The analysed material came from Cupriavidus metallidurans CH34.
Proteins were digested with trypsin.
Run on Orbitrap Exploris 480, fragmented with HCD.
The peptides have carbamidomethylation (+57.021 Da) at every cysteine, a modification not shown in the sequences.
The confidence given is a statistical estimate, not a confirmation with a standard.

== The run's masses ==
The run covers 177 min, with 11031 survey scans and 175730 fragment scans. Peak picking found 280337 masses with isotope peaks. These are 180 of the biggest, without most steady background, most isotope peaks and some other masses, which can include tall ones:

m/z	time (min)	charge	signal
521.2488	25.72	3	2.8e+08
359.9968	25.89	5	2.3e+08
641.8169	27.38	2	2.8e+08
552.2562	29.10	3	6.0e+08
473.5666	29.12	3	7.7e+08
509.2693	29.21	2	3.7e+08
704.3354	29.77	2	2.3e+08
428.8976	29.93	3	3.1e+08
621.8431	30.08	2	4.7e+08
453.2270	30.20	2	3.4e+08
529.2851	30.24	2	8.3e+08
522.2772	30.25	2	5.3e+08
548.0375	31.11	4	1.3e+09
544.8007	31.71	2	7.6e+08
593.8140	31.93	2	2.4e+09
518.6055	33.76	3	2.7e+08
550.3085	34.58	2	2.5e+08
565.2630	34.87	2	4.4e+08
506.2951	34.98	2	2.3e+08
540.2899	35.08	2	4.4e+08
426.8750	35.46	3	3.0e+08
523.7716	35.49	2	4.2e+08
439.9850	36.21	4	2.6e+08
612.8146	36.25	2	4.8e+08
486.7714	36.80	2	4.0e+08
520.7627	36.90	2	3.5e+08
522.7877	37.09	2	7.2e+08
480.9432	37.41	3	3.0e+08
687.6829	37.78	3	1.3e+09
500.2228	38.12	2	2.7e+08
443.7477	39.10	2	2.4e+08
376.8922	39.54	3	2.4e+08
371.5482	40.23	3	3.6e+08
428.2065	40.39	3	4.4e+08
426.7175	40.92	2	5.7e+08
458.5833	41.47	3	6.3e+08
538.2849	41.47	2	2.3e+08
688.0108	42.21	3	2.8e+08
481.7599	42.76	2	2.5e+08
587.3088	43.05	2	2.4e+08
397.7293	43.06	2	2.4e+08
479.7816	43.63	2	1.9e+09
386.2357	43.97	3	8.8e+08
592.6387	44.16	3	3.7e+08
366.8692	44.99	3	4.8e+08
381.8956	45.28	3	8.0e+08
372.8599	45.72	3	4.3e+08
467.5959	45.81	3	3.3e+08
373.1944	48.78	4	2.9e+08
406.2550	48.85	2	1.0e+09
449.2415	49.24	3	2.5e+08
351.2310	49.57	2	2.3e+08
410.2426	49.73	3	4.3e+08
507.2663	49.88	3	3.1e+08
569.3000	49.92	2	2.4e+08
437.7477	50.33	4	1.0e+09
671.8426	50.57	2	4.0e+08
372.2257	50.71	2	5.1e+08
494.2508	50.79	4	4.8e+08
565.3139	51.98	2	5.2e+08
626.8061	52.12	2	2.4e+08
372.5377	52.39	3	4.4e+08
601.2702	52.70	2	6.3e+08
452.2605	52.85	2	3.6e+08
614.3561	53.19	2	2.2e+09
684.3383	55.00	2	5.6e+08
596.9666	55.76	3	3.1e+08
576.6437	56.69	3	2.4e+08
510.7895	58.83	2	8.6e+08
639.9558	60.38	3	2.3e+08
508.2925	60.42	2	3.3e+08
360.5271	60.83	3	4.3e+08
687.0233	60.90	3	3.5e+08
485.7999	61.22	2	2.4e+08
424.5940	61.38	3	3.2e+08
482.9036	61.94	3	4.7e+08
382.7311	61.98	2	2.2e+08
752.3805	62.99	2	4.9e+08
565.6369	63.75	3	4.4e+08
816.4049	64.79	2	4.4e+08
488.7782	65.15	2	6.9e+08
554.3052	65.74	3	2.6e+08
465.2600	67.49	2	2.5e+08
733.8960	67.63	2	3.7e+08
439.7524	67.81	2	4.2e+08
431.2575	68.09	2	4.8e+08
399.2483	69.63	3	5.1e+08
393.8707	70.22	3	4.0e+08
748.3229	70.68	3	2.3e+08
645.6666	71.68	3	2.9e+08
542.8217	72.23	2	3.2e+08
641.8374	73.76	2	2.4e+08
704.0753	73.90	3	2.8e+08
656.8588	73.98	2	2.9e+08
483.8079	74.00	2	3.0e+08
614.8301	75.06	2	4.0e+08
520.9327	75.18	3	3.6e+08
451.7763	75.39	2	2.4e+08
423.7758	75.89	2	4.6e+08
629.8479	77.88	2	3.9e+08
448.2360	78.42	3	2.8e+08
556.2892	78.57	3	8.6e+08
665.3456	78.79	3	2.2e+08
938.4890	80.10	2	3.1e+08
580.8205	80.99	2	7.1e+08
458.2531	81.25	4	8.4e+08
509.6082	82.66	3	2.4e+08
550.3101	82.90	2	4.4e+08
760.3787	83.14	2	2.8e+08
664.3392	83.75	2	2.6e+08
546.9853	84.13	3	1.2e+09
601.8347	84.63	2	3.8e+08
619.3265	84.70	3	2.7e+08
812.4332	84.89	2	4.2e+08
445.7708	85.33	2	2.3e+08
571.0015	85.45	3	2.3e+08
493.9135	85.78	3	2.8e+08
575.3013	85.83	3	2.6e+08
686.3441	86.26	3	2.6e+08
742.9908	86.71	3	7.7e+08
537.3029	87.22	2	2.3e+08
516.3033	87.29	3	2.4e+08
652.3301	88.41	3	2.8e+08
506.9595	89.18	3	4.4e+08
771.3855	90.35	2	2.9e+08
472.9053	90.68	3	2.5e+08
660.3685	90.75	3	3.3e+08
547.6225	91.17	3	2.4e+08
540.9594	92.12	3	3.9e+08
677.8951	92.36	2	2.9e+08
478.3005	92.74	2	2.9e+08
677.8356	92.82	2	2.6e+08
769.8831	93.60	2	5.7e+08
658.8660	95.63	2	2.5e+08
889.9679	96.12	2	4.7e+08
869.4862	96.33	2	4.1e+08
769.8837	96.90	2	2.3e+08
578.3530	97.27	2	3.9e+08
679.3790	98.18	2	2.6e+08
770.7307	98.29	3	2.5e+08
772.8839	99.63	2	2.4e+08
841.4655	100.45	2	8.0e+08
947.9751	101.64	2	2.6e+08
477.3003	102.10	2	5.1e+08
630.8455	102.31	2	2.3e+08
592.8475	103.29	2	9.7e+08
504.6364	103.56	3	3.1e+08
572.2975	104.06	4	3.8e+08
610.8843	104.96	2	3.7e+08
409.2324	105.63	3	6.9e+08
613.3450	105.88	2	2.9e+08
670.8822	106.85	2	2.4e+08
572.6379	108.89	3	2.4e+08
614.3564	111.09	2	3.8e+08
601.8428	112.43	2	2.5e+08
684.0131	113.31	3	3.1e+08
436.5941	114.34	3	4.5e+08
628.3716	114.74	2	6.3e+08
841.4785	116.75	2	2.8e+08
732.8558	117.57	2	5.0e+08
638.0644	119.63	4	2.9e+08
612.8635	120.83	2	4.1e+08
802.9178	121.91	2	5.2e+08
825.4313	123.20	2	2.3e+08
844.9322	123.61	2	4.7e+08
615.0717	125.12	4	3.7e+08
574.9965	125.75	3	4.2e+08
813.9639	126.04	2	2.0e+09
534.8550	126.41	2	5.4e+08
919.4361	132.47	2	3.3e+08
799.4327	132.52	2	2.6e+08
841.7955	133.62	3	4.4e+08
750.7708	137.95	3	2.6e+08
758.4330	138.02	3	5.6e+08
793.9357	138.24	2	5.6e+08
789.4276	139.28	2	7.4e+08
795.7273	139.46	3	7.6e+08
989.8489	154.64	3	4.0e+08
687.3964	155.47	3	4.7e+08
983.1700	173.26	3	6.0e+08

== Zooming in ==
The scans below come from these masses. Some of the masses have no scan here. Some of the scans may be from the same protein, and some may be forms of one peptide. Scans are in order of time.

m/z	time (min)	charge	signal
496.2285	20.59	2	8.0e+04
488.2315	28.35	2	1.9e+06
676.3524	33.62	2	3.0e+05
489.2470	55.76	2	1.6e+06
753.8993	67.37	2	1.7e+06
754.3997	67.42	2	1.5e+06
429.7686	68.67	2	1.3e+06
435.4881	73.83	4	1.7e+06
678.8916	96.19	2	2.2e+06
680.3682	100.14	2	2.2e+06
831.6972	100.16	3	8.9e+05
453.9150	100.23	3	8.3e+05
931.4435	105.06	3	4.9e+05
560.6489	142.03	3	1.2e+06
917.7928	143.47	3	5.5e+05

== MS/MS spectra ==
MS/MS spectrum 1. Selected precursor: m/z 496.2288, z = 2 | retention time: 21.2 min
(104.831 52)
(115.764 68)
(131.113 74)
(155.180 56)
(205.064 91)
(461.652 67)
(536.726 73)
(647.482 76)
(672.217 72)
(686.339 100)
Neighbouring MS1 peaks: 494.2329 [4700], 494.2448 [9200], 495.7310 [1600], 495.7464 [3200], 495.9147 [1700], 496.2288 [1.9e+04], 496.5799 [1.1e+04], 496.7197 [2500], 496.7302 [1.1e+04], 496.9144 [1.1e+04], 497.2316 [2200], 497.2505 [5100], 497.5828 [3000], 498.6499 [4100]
Interpretation: M[+15.9949]GTPEDVAR
Chance of being right: 0.90
Peak annotations: b2 (205.064), y6 (686.339)

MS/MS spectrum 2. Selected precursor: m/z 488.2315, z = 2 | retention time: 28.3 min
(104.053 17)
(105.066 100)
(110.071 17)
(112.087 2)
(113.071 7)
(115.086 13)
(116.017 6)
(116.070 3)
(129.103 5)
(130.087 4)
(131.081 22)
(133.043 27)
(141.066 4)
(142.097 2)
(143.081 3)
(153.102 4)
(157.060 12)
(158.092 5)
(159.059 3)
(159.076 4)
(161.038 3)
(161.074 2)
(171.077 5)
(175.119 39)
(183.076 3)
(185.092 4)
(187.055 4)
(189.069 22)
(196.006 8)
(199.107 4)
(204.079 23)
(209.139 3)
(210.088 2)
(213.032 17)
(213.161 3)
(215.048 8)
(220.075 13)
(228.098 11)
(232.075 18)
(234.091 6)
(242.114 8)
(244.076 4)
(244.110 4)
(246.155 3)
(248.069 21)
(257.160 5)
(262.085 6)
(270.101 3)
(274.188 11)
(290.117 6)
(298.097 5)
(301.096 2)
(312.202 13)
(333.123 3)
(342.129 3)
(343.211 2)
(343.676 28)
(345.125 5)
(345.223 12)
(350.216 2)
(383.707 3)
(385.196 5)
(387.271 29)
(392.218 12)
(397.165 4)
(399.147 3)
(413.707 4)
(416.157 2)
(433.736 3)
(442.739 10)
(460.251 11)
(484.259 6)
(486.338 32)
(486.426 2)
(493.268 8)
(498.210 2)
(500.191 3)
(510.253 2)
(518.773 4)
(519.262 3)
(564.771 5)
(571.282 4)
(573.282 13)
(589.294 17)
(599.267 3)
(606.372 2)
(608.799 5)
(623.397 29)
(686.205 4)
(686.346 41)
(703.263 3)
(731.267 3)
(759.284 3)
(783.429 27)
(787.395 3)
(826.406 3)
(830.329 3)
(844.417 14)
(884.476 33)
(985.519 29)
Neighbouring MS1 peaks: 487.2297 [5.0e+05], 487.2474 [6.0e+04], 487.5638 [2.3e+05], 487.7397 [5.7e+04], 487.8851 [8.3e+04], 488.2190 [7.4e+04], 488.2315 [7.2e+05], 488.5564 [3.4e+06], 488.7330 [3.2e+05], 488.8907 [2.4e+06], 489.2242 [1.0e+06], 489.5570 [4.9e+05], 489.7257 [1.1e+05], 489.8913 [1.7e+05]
Interpretation: MGTPEDVAR
Chance of being right: 0.99
Peak annotations: imm. M (104.053), imm. R-NH3 (112.087), y1-NH3 (158.092), a2 (161.074), y1 (175.119), b2 (189.069), y2 (246.155), b3 (290.117), PED internal (342.129), y6(2+) (343.676), y3 (345.223), y7-H2O(2+) (385.196), y8-H2O(2+) (413.707), y4 (460.251), y5-H2O (571.282), y5 (589.294), y6 (686.346), y7 (787.395), y8-H2O (826.406), y8 (844.417)
Probably mixed in: SCACTTCHVIVR [z=3] - b2 (248.069), y2 (274.188), y3 (387.271), y4 (486.338), y5 (623.397), y6 (783.429), y7 (884.476), y8 (985.519)

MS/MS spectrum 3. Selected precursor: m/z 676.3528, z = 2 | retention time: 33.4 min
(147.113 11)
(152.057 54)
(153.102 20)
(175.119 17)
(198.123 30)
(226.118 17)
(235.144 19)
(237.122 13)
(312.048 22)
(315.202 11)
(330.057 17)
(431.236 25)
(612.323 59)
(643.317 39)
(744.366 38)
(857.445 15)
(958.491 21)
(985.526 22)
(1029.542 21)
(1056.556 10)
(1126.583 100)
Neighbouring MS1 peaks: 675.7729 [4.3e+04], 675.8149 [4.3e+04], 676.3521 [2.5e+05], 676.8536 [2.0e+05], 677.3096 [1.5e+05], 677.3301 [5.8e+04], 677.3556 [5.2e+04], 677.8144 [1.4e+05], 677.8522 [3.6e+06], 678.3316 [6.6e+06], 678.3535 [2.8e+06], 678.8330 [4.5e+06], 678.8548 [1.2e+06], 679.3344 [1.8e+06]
Interpretation: unidentified

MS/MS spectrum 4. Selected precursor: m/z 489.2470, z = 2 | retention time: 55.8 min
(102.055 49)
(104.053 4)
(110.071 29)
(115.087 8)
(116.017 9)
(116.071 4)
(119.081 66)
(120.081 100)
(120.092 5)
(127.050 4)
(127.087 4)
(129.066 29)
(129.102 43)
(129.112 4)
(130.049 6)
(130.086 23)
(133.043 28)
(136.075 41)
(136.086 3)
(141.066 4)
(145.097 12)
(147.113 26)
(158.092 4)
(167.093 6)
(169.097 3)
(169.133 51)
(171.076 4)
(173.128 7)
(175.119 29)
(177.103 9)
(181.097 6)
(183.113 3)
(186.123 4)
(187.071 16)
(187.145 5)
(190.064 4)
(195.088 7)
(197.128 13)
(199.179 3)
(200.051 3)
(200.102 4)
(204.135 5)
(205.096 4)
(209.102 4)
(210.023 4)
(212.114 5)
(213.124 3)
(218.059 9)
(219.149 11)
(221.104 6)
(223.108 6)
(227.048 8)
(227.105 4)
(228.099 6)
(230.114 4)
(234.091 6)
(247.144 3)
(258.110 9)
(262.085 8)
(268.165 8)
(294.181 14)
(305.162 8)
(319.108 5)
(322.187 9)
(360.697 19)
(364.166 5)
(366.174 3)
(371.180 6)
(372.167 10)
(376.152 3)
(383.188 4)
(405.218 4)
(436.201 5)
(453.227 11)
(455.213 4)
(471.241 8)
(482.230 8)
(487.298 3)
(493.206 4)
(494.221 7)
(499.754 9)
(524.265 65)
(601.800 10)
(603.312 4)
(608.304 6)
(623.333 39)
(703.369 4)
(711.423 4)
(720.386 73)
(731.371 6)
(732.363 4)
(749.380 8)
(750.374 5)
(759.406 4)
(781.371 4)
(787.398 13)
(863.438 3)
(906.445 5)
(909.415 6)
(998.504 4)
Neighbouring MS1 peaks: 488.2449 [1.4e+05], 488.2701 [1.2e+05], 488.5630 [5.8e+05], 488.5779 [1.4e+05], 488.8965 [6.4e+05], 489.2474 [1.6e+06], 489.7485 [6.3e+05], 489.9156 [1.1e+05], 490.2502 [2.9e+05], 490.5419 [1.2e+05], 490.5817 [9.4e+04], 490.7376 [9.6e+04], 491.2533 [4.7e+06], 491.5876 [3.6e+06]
Interpretation: AGEPVAMFR
Chance of being right: 0.99
Peak annotations: imm. E (102.055), imm. M (104.053), imm. F (120.081), b2 (129.066), imm. R (129.112), y1-NH3 (158.092), y1 (175.119), a3 (230.114), b3 (258.110), PVA internal (268.165), y2-NH3 (305.162), y2 (322.187), y6(2+) (360.697), y3-NH3 (436.201), y3 (453.227), y4 (524.265), y5 (623.333), y6 (720.386), y8 (906.445)

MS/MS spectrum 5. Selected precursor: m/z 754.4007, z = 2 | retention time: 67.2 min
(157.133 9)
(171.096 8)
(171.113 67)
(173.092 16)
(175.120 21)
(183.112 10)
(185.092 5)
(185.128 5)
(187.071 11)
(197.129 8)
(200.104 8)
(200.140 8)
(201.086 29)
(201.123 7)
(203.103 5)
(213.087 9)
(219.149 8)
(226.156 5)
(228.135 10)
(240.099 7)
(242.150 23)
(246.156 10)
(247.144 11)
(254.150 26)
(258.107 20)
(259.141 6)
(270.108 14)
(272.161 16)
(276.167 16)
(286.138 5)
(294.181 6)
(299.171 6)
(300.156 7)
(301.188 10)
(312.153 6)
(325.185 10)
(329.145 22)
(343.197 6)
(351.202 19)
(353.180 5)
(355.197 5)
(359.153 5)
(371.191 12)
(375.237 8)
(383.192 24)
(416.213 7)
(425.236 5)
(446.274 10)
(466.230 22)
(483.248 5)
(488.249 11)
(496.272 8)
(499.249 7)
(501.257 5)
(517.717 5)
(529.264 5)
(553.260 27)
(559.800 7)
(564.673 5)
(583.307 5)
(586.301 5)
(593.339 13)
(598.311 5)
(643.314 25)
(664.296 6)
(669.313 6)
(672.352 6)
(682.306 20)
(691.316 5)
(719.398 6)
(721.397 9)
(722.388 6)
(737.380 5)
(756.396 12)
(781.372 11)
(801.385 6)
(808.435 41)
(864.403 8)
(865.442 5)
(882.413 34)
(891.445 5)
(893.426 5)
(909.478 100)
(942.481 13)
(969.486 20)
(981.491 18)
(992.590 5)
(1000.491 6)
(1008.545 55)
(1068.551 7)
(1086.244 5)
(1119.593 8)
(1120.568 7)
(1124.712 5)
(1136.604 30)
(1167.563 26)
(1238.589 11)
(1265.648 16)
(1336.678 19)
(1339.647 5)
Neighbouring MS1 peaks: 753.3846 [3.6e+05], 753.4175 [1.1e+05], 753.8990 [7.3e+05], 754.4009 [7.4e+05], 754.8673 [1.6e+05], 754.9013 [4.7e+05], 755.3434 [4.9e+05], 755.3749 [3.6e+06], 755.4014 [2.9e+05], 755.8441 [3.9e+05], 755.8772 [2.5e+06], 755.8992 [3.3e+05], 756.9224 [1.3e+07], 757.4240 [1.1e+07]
Interpretation: AVAEQVTSQFAVTR with an M+1 precursor
Chance of being right: 0.99
Peak annotations: b2 (171.113), y1 (175.120), b3 (242.150), AVT-H2O internal (254.150), y2-NH3 (259.141), AVT internal (272.161), y2 (276.167), VAE internal (300.156), AEQ internal (329.145), a4 (343.197), b4-H2O (353.180), b4 (371.191), y3 (375.237), QVTS internal (416.213), y4 (446.274), b5 (499.249), y10-H2O(2+) (559.800), y5 (593.339), b6 (598.311), y6 (721.397), y7 (808.435), y8 (909.478), y9 (1008.545), y10 (1136.604), y11 (1265.648), y12 (1336.678)

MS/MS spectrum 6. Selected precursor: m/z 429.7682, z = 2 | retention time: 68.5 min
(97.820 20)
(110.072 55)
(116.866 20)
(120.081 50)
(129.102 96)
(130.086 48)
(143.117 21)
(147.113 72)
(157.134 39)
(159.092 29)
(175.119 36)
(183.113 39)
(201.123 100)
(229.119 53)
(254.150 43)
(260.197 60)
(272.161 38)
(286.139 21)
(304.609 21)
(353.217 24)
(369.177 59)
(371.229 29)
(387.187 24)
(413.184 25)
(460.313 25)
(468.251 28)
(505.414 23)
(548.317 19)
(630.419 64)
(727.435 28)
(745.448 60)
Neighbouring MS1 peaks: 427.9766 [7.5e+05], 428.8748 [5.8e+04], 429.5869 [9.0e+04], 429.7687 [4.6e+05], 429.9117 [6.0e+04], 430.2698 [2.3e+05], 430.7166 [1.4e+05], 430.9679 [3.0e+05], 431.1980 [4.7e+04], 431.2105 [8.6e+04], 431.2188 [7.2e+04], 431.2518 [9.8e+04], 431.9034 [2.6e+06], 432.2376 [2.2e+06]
Interpretation: LDGLTVLK
Chance of being right: 0.95
Peak annotations: y1-H2O (129.102), y1-NH3 (130.086), y1 (147.113), a2 (201.123), b2 (229.119), GLT-H2O internal (254.150), y2 (260.197), GLT internal (272.161), b3 (286.139), GLTV internal (371.229), DGLT internal (387.187), y4 (460.313), y6 (630.419), y7-H2O (727.435), y7 (745.448)

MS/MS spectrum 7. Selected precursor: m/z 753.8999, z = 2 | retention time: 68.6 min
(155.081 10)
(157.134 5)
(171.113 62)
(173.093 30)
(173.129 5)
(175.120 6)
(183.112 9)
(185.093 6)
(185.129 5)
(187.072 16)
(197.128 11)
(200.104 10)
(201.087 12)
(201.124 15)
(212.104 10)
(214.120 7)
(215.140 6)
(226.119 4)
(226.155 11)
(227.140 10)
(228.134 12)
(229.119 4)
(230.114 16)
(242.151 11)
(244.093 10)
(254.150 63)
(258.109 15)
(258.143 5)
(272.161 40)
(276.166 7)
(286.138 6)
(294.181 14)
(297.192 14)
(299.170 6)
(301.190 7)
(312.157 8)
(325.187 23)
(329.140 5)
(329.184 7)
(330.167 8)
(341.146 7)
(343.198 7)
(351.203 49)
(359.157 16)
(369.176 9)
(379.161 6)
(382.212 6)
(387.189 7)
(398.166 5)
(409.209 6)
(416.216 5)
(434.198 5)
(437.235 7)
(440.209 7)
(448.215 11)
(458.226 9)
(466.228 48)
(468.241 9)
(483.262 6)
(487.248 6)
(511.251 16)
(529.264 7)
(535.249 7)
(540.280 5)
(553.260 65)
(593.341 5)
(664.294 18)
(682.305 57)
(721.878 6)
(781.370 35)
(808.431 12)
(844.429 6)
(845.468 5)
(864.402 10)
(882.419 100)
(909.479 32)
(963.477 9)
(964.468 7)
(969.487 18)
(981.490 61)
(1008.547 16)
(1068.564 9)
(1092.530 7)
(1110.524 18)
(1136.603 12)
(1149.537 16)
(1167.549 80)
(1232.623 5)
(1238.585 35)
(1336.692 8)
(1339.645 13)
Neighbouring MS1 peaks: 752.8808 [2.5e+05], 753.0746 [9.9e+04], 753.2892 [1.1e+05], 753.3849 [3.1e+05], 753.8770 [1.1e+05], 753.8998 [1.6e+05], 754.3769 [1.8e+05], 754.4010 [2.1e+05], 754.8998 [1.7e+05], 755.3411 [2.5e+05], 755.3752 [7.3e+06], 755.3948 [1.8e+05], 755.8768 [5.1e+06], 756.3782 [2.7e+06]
Interpretation: AVAEQVTSQFAVTR
Chance of being right: 0.90
Peak annotations: b2 (171.113), y1 (175.120), b3 (242.151), y2 (276.166), y5 (593.341), y7 (808.431), y8 (909.479), y9 (1008.547), y10 (1136.603), y12 (1336.692)

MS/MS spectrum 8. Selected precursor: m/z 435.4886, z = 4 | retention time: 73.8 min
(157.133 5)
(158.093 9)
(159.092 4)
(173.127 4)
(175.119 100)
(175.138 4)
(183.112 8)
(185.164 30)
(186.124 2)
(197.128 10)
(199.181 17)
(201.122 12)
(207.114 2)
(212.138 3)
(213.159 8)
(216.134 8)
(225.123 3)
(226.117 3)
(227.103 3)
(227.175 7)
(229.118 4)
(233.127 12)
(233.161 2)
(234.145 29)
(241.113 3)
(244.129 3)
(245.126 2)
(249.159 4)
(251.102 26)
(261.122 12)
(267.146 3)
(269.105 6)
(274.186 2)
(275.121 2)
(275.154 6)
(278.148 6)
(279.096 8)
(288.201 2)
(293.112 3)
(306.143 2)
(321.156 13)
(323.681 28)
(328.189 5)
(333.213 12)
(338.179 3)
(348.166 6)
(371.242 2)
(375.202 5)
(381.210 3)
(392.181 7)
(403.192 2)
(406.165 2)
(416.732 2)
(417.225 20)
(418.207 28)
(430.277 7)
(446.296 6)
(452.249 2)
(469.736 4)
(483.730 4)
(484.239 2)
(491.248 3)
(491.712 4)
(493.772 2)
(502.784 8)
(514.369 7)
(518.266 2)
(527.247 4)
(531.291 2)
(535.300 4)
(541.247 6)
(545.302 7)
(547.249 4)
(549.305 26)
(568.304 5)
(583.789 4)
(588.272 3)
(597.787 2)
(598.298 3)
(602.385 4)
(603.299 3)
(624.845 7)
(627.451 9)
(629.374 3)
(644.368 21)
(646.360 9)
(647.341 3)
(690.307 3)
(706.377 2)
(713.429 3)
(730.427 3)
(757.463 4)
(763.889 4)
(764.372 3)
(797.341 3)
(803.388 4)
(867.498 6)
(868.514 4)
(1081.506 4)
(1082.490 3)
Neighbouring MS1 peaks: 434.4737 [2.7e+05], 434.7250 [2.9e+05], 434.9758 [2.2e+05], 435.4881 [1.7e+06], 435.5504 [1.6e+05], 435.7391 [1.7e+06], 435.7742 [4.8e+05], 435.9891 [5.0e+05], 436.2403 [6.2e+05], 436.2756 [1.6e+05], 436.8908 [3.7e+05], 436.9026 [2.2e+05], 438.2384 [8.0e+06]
Interpretation: VLDYLMHHQGVIVSK
Chance of being right: 0.99
Peak annotations: a2 (185.164), b2 (213.159), y2-H2O (216.134), y2 (234.145), b3 (328.189), y3 (333.213), y4 (446.296), b4 (491.248), y9(2+) (502.784), y10(2+) (568.304), b10(2+) (597.787), y6 (602.385), y11(2+) (624.845), y12(2+) (706.377), y13(2+) (763.889), y8 (867.498)

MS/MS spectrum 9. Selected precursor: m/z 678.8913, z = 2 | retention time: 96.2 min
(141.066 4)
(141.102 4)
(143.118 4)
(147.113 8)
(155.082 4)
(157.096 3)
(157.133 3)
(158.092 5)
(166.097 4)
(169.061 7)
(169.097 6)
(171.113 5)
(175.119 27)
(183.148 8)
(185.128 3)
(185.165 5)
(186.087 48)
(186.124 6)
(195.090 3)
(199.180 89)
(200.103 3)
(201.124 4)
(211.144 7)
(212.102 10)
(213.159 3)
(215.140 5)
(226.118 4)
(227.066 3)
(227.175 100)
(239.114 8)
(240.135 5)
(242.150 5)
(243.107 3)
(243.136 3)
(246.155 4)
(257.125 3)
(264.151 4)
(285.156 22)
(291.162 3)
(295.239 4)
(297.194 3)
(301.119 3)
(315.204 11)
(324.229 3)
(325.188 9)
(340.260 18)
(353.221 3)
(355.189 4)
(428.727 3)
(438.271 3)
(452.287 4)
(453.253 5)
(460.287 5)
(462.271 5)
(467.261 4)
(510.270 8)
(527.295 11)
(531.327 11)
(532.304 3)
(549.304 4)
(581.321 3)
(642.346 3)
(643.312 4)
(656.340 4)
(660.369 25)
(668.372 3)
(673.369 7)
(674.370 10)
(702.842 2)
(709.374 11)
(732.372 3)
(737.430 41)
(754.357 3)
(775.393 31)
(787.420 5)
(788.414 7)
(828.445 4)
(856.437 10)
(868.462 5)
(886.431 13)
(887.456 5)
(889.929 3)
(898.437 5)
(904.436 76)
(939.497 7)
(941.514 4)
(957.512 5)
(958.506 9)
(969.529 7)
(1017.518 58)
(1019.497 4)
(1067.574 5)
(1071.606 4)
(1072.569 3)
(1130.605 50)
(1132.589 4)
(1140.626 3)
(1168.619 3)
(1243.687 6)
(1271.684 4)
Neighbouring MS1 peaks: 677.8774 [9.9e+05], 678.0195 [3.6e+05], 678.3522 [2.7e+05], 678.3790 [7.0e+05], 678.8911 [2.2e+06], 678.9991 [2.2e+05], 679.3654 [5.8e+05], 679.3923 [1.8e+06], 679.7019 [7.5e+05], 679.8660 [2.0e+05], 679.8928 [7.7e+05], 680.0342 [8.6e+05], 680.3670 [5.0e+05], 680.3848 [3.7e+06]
Interpretation: ILLIEDEATLAR
Chance of being right: 0.99
Peak annotations: LA-CO internal (157.133), y1-NH3 (158.092), y1 (175.119), LA internal (185.128), a2 (199.180), TL internal (215.140), b2 (227.175), IE internal (243.136), y2 (246.155), b3 (340.260), y4 (460.287), y5 (531.327), y6 (660.369), y7 (775.393), y8-H2O (886.431), y8 (904.436), y9 (1017.518), y10 (1130.605), y11 (1243.687)
Probably mixed in: RQPAQQFLQAMPLPPGTR [z=3] - b4 (453.253), y5 (527.295), b6 (709.374), y7 (737.430), b7 (856.437), b8 (969.529), b10 (1168.619)

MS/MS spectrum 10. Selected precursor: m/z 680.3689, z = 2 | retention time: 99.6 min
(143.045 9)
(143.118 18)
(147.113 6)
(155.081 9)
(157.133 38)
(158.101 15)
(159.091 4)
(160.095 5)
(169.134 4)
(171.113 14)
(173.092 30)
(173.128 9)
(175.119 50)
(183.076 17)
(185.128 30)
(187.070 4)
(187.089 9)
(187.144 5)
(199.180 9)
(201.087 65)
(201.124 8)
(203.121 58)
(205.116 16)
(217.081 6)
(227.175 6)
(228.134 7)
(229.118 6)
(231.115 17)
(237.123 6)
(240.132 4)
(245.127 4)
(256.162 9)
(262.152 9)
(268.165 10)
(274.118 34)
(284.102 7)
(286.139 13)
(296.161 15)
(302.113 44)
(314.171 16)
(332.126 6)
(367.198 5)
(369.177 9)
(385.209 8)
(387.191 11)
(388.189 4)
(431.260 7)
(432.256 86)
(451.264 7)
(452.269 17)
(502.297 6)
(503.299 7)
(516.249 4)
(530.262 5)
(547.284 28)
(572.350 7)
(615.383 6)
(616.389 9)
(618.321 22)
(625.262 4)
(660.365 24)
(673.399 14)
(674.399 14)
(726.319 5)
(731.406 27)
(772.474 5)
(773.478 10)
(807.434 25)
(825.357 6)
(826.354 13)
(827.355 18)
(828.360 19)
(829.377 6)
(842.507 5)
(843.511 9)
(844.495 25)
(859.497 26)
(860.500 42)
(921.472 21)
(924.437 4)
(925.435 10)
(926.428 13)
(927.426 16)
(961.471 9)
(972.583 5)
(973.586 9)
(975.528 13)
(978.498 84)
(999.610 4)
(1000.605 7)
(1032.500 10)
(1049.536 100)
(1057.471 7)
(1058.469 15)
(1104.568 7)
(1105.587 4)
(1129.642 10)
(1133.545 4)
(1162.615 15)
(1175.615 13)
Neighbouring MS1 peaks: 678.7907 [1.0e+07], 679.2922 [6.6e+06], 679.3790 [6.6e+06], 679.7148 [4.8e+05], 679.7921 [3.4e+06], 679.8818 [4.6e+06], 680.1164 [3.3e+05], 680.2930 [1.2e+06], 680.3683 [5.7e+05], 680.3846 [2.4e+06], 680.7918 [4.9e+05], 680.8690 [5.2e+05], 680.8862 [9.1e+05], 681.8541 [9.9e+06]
Interpretation: AIAEMLLADGVTR
Chance of being right: 0.99
Peak annotations: a2 (157.133), y1 (175.119), b2 (185.128), b3 (256.162), IAE-H2O internal (296.161), IAE internal (314.171), AEM internal (332.126), b4-H2O (367.198), b4 (385.209), y4 (432.256), b5 (516.249), y5-NH3 (530.262), y5 (547.284), y6 (618.321), y7 (731.406), y8 (844.495), y9 (975.528), y10 (1104.568), y11 (1175.615)

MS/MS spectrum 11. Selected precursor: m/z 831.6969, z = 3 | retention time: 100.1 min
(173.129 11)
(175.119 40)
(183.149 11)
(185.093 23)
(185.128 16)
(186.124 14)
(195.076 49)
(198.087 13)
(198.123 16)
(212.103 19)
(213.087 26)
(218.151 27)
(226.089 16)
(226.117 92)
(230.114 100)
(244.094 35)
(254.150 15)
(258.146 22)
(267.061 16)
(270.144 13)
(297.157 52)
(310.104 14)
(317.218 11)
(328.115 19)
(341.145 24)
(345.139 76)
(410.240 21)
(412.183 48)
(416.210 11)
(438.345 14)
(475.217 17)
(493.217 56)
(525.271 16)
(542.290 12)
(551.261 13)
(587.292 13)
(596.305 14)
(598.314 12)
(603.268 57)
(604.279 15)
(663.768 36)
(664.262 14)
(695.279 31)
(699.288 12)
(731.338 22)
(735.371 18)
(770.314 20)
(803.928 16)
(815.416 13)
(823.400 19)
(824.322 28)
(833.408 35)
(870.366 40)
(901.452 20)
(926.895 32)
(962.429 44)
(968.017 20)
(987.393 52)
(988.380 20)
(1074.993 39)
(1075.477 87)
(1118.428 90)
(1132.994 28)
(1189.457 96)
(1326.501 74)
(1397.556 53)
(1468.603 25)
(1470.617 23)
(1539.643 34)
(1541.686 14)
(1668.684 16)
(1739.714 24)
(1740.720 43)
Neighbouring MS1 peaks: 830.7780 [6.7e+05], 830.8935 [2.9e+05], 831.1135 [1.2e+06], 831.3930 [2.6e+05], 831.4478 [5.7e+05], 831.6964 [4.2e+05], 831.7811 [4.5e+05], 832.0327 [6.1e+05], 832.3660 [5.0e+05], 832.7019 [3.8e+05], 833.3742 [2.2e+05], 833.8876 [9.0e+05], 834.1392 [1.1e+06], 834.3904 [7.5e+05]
Interpretation: TQDPQALAEAAAHAMYESDACSR
Chance of being right: 0.99
Peak annotations: y1 (175.119), AL internal (185.128), PQ-CO internal (198.123), b2-H2O (212.103), b2-NH3 (213.087), PQ internal (226.117), b2 (230.114), QD internal (244.094), PQA internal (297.157), b3-NH3 (328.115), QDP internal (341.145), b3 (345.139), PQAL internal (410.240), DPQA internal (412.183), y4-H2O (475.217), y4 (493.217), y11(2+) (663.768), y6 (695.279), y12(2+) (699.288), y14(2+) (770.314), y7 (824.322), y16(2+) (870.366), y17(2+) (926.895), y18(2+) (962.429), y8 (987.393), y20(2+) (1074.993), y9 (1118.428), y10 (1189.457), y11 (1326.501), y12 (1397.556), y13 (1468.603), y14 (1539.643), y15 (1668.684), y16 (1739.714), y16 iso1 (1740.720)

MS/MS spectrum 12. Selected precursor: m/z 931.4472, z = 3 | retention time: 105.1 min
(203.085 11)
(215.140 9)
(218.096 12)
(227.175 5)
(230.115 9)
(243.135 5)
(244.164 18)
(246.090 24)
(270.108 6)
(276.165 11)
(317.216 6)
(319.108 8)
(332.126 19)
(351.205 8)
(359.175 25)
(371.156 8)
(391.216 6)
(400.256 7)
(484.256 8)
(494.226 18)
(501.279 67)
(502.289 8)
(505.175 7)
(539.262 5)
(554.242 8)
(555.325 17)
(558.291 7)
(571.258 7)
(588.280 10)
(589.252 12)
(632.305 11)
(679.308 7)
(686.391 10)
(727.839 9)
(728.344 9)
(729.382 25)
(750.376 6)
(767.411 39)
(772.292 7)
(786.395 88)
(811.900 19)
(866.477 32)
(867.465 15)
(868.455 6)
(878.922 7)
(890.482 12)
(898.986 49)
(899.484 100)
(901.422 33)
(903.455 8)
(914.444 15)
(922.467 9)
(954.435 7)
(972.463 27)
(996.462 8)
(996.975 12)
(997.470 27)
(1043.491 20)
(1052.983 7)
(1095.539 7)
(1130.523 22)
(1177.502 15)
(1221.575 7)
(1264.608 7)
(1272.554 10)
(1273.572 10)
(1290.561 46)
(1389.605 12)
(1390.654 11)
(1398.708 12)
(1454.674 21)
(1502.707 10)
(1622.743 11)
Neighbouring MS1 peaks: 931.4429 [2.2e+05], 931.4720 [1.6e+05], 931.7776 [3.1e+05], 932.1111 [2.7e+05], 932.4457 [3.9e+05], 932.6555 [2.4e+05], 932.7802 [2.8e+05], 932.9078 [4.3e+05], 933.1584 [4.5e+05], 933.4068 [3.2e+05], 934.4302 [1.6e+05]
Interpretation: AMELLNQPSGEPAPHCTGELAEWVR
Chance of being right: 0.90
Peak annotations: b2 (203.085), b3 (332.126), b5 (558.291), y11(2+) (679.308), y12(2+) (727.839), y12(2+) iso1 (728.344), y14(2+) (811.900), y18(2+) (996.975), y18(2+) iso1 (997.470), y9-NH3 (1043.491), y12 (1454.674), y14 (1622.743)

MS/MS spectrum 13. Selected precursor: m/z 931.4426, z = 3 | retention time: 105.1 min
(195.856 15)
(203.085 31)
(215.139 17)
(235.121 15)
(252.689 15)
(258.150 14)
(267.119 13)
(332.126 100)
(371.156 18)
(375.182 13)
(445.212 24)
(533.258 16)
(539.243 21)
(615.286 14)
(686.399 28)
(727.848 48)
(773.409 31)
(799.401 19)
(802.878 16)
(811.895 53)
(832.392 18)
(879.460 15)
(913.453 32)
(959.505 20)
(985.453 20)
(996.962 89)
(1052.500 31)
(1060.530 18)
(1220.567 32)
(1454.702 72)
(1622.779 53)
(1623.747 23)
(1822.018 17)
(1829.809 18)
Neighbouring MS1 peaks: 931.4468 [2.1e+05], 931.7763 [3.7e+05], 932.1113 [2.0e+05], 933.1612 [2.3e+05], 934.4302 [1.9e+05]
The same precursor as scan 12 and at about the same time. Recurring here: scan 12's b2, b3, y12, y12(2+), y14(2+) and y18(2+).
Interpretation: AMELLNQPSGEPAPHCTGELAEWVR
Chance of being right: 0.90
Peak annotations: b2 (203.085), PH internal (235.121), b3 (332.126), PSGE internal (371.156), b4 (445.212), PSGEPA internal (539.243), y12(2+) (727.848), y14-H2O(2+) (802.878), y14(2+) (811.895), y8 (959.505), y18(2+) (996.962), y19-NH3(2+) (1052.500), y9 (1060.530), y10 (1220.567), y12 (1454.702), y14 (1622.779)

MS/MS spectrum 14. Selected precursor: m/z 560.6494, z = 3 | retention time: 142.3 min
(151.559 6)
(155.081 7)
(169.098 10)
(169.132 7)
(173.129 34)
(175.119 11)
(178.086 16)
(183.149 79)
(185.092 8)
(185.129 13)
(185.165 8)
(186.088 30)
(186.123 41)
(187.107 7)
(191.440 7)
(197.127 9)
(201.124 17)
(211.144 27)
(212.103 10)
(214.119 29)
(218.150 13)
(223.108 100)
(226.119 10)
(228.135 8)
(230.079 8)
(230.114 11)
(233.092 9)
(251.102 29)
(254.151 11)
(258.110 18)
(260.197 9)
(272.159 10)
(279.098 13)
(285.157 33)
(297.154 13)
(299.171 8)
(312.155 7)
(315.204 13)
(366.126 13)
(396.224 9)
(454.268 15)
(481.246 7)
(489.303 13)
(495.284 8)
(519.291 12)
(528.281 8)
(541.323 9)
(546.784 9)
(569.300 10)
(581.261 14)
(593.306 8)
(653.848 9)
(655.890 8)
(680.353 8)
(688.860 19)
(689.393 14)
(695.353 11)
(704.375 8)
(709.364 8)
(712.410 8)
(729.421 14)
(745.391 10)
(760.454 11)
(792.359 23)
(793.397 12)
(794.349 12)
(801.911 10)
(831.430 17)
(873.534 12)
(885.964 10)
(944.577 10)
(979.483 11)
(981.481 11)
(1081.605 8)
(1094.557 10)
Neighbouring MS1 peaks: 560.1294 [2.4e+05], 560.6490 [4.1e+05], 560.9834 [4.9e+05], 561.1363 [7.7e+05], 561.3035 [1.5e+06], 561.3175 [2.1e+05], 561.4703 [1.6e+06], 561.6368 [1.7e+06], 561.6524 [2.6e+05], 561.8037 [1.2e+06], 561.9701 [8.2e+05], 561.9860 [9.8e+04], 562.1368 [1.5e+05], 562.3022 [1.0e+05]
Interpretation: AGELVEHALASIAASLK
Chance of being right: 0.90
Peak annotations: y4-NH3(2+) (201.124), a3 (230.114), b3 (258.110), y2 (260.197), y5 (489.303), y11(2+) (541.323), y8 (760.454), y9 (873.534), y10 (944.577)

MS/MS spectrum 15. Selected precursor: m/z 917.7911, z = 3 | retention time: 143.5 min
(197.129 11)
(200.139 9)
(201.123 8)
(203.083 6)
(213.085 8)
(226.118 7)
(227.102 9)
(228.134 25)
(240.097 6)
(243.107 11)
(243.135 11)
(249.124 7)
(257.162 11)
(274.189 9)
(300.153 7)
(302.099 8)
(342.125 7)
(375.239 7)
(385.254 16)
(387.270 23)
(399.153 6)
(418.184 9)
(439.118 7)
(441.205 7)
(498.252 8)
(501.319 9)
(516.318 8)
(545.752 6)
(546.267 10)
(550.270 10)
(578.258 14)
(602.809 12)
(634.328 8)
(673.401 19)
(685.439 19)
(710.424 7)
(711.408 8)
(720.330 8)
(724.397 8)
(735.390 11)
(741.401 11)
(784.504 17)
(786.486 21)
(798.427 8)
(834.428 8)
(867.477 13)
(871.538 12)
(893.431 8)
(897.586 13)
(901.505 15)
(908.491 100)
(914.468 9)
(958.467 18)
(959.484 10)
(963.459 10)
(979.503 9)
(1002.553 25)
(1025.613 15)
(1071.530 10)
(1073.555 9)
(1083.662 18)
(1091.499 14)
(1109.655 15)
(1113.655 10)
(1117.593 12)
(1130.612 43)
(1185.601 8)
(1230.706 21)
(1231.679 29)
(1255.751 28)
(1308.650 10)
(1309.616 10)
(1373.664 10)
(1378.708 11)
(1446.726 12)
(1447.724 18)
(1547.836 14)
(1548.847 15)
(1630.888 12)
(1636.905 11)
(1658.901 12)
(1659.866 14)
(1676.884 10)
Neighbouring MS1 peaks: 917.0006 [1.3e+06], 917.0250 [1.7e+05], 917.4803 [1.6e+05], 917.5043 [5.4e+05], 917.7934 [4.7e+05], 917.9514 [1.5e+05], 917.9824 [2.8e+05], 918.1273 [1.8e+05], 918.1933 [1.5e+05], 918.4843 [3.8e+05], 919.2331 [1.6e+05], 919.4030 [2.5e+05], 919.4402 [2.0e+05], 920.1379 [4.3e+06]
Interpretation: M[+15.9949]NRPLLGCIADDFTGATDLANTLVR with an M+1 precursor
Chance of being right: 0.98
Peak annotations: y2-NH3 (257.162), y2 (274.189), IAD internal (300.153), ADD internal (302.099), y3 (387.270), b3 (418.184), y6 (673.401), b6 (741.401), y7 (786.486), b7 (798.427), y8 (901.505), b8 (958.467), y9 (1002.553), b9 (1071.530), y11 (1130.612), y12 (1231.679), y13 (1378.708)

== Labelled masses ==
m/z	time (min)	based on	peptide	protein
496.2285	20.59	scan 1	M[+15.9949]GTPEDVAR	Short-chain dehydrogenase/reductase SDR (Q1LH34)
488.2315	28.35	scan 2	MGTPEDVAR	Short-chain dehydrogenase/reductase SDR (Q1LH34)
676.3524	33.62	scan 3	unlabelled	-
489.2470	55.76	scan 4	AGEPVAMFR	paaI
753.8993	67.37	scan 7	AVAEQVTSQFAVTR	Short-chain dehydrogenase/reductase SDR (Q1LH34)
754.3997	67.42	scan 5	AVAEQVTSQFAVTR with an M+1 precursor	Short-chain dehydrogenase/reductase SDR (Q1LH34)
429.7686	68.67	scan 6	LDGLTVLK	Two component transcriptional regulator, OmpR/winged helix family (Q1LCY7)
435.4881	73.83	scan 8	VLDYLMHHQGVIVSK	Two component transcriptional regulator, OmpR/winged helix family (Q1LCY7)
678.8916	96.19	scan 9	ILLIEDEATLAR	Two component transcriptional regulator, OmpR/winged helix family (Q1LCY7)
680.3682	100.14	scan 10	AIAEMLLADGVTR	Short-chain dehydrogenase/reductase SDR (Q1LH34)
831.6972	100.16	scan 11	TQDPQALAEAAAHAMYESDACSR	paaI
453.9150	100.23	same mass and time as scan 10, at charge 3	AIAEMLLADGVTR	Short-chain dehydrogenase/reductase SDR (Q1LH34)
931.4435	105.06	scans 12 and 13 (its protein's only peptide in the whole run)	AMELLNQPSGEPAPHCTGELAEWVR	acpS (rests on one peptide)
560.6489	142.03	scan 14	AGELVEHALASIAASLK	3-oxo-tetronate kinase (Q1LMB1)
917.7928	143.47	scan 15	M[+15.9949]NRPLLGCIADDFTGATDLANTLVR with an M+1 precursor	3-oxo-tetronate kinase (Q1LMB1)

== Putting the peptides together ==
- Scans 1, 2, 5, 7 and 10: 3 peptides of Short-chain dehydrogenase/reductase SDR (Rmet_3670, Q1LH34). These scans cover residues 19-31, 62-75 and 204-212 of its 243 residues.
- Scans 4 and 11: 2 peptides of Phenylacetate pathway hotdog-fold thioesterase (paaI, Q1LIJ0). These scans cover residues 2-24 and 122-130 of its 146 residues.
- Scans 6, 8 and 9: 3 peptides of Two component transcriptional regulator, OmpR/winged helix family (Rmet_5130, Q1LCY7). These scans cover residues 3-14, 57-64 and 157-171 of its 223 residues.
- Scans 14 and 15: 2 peptides of 3-oxo-tetronate kinase (Rmet_1836, Q1LMB1). These scans cover residues 1-25 and 332-348 of its 422 residues.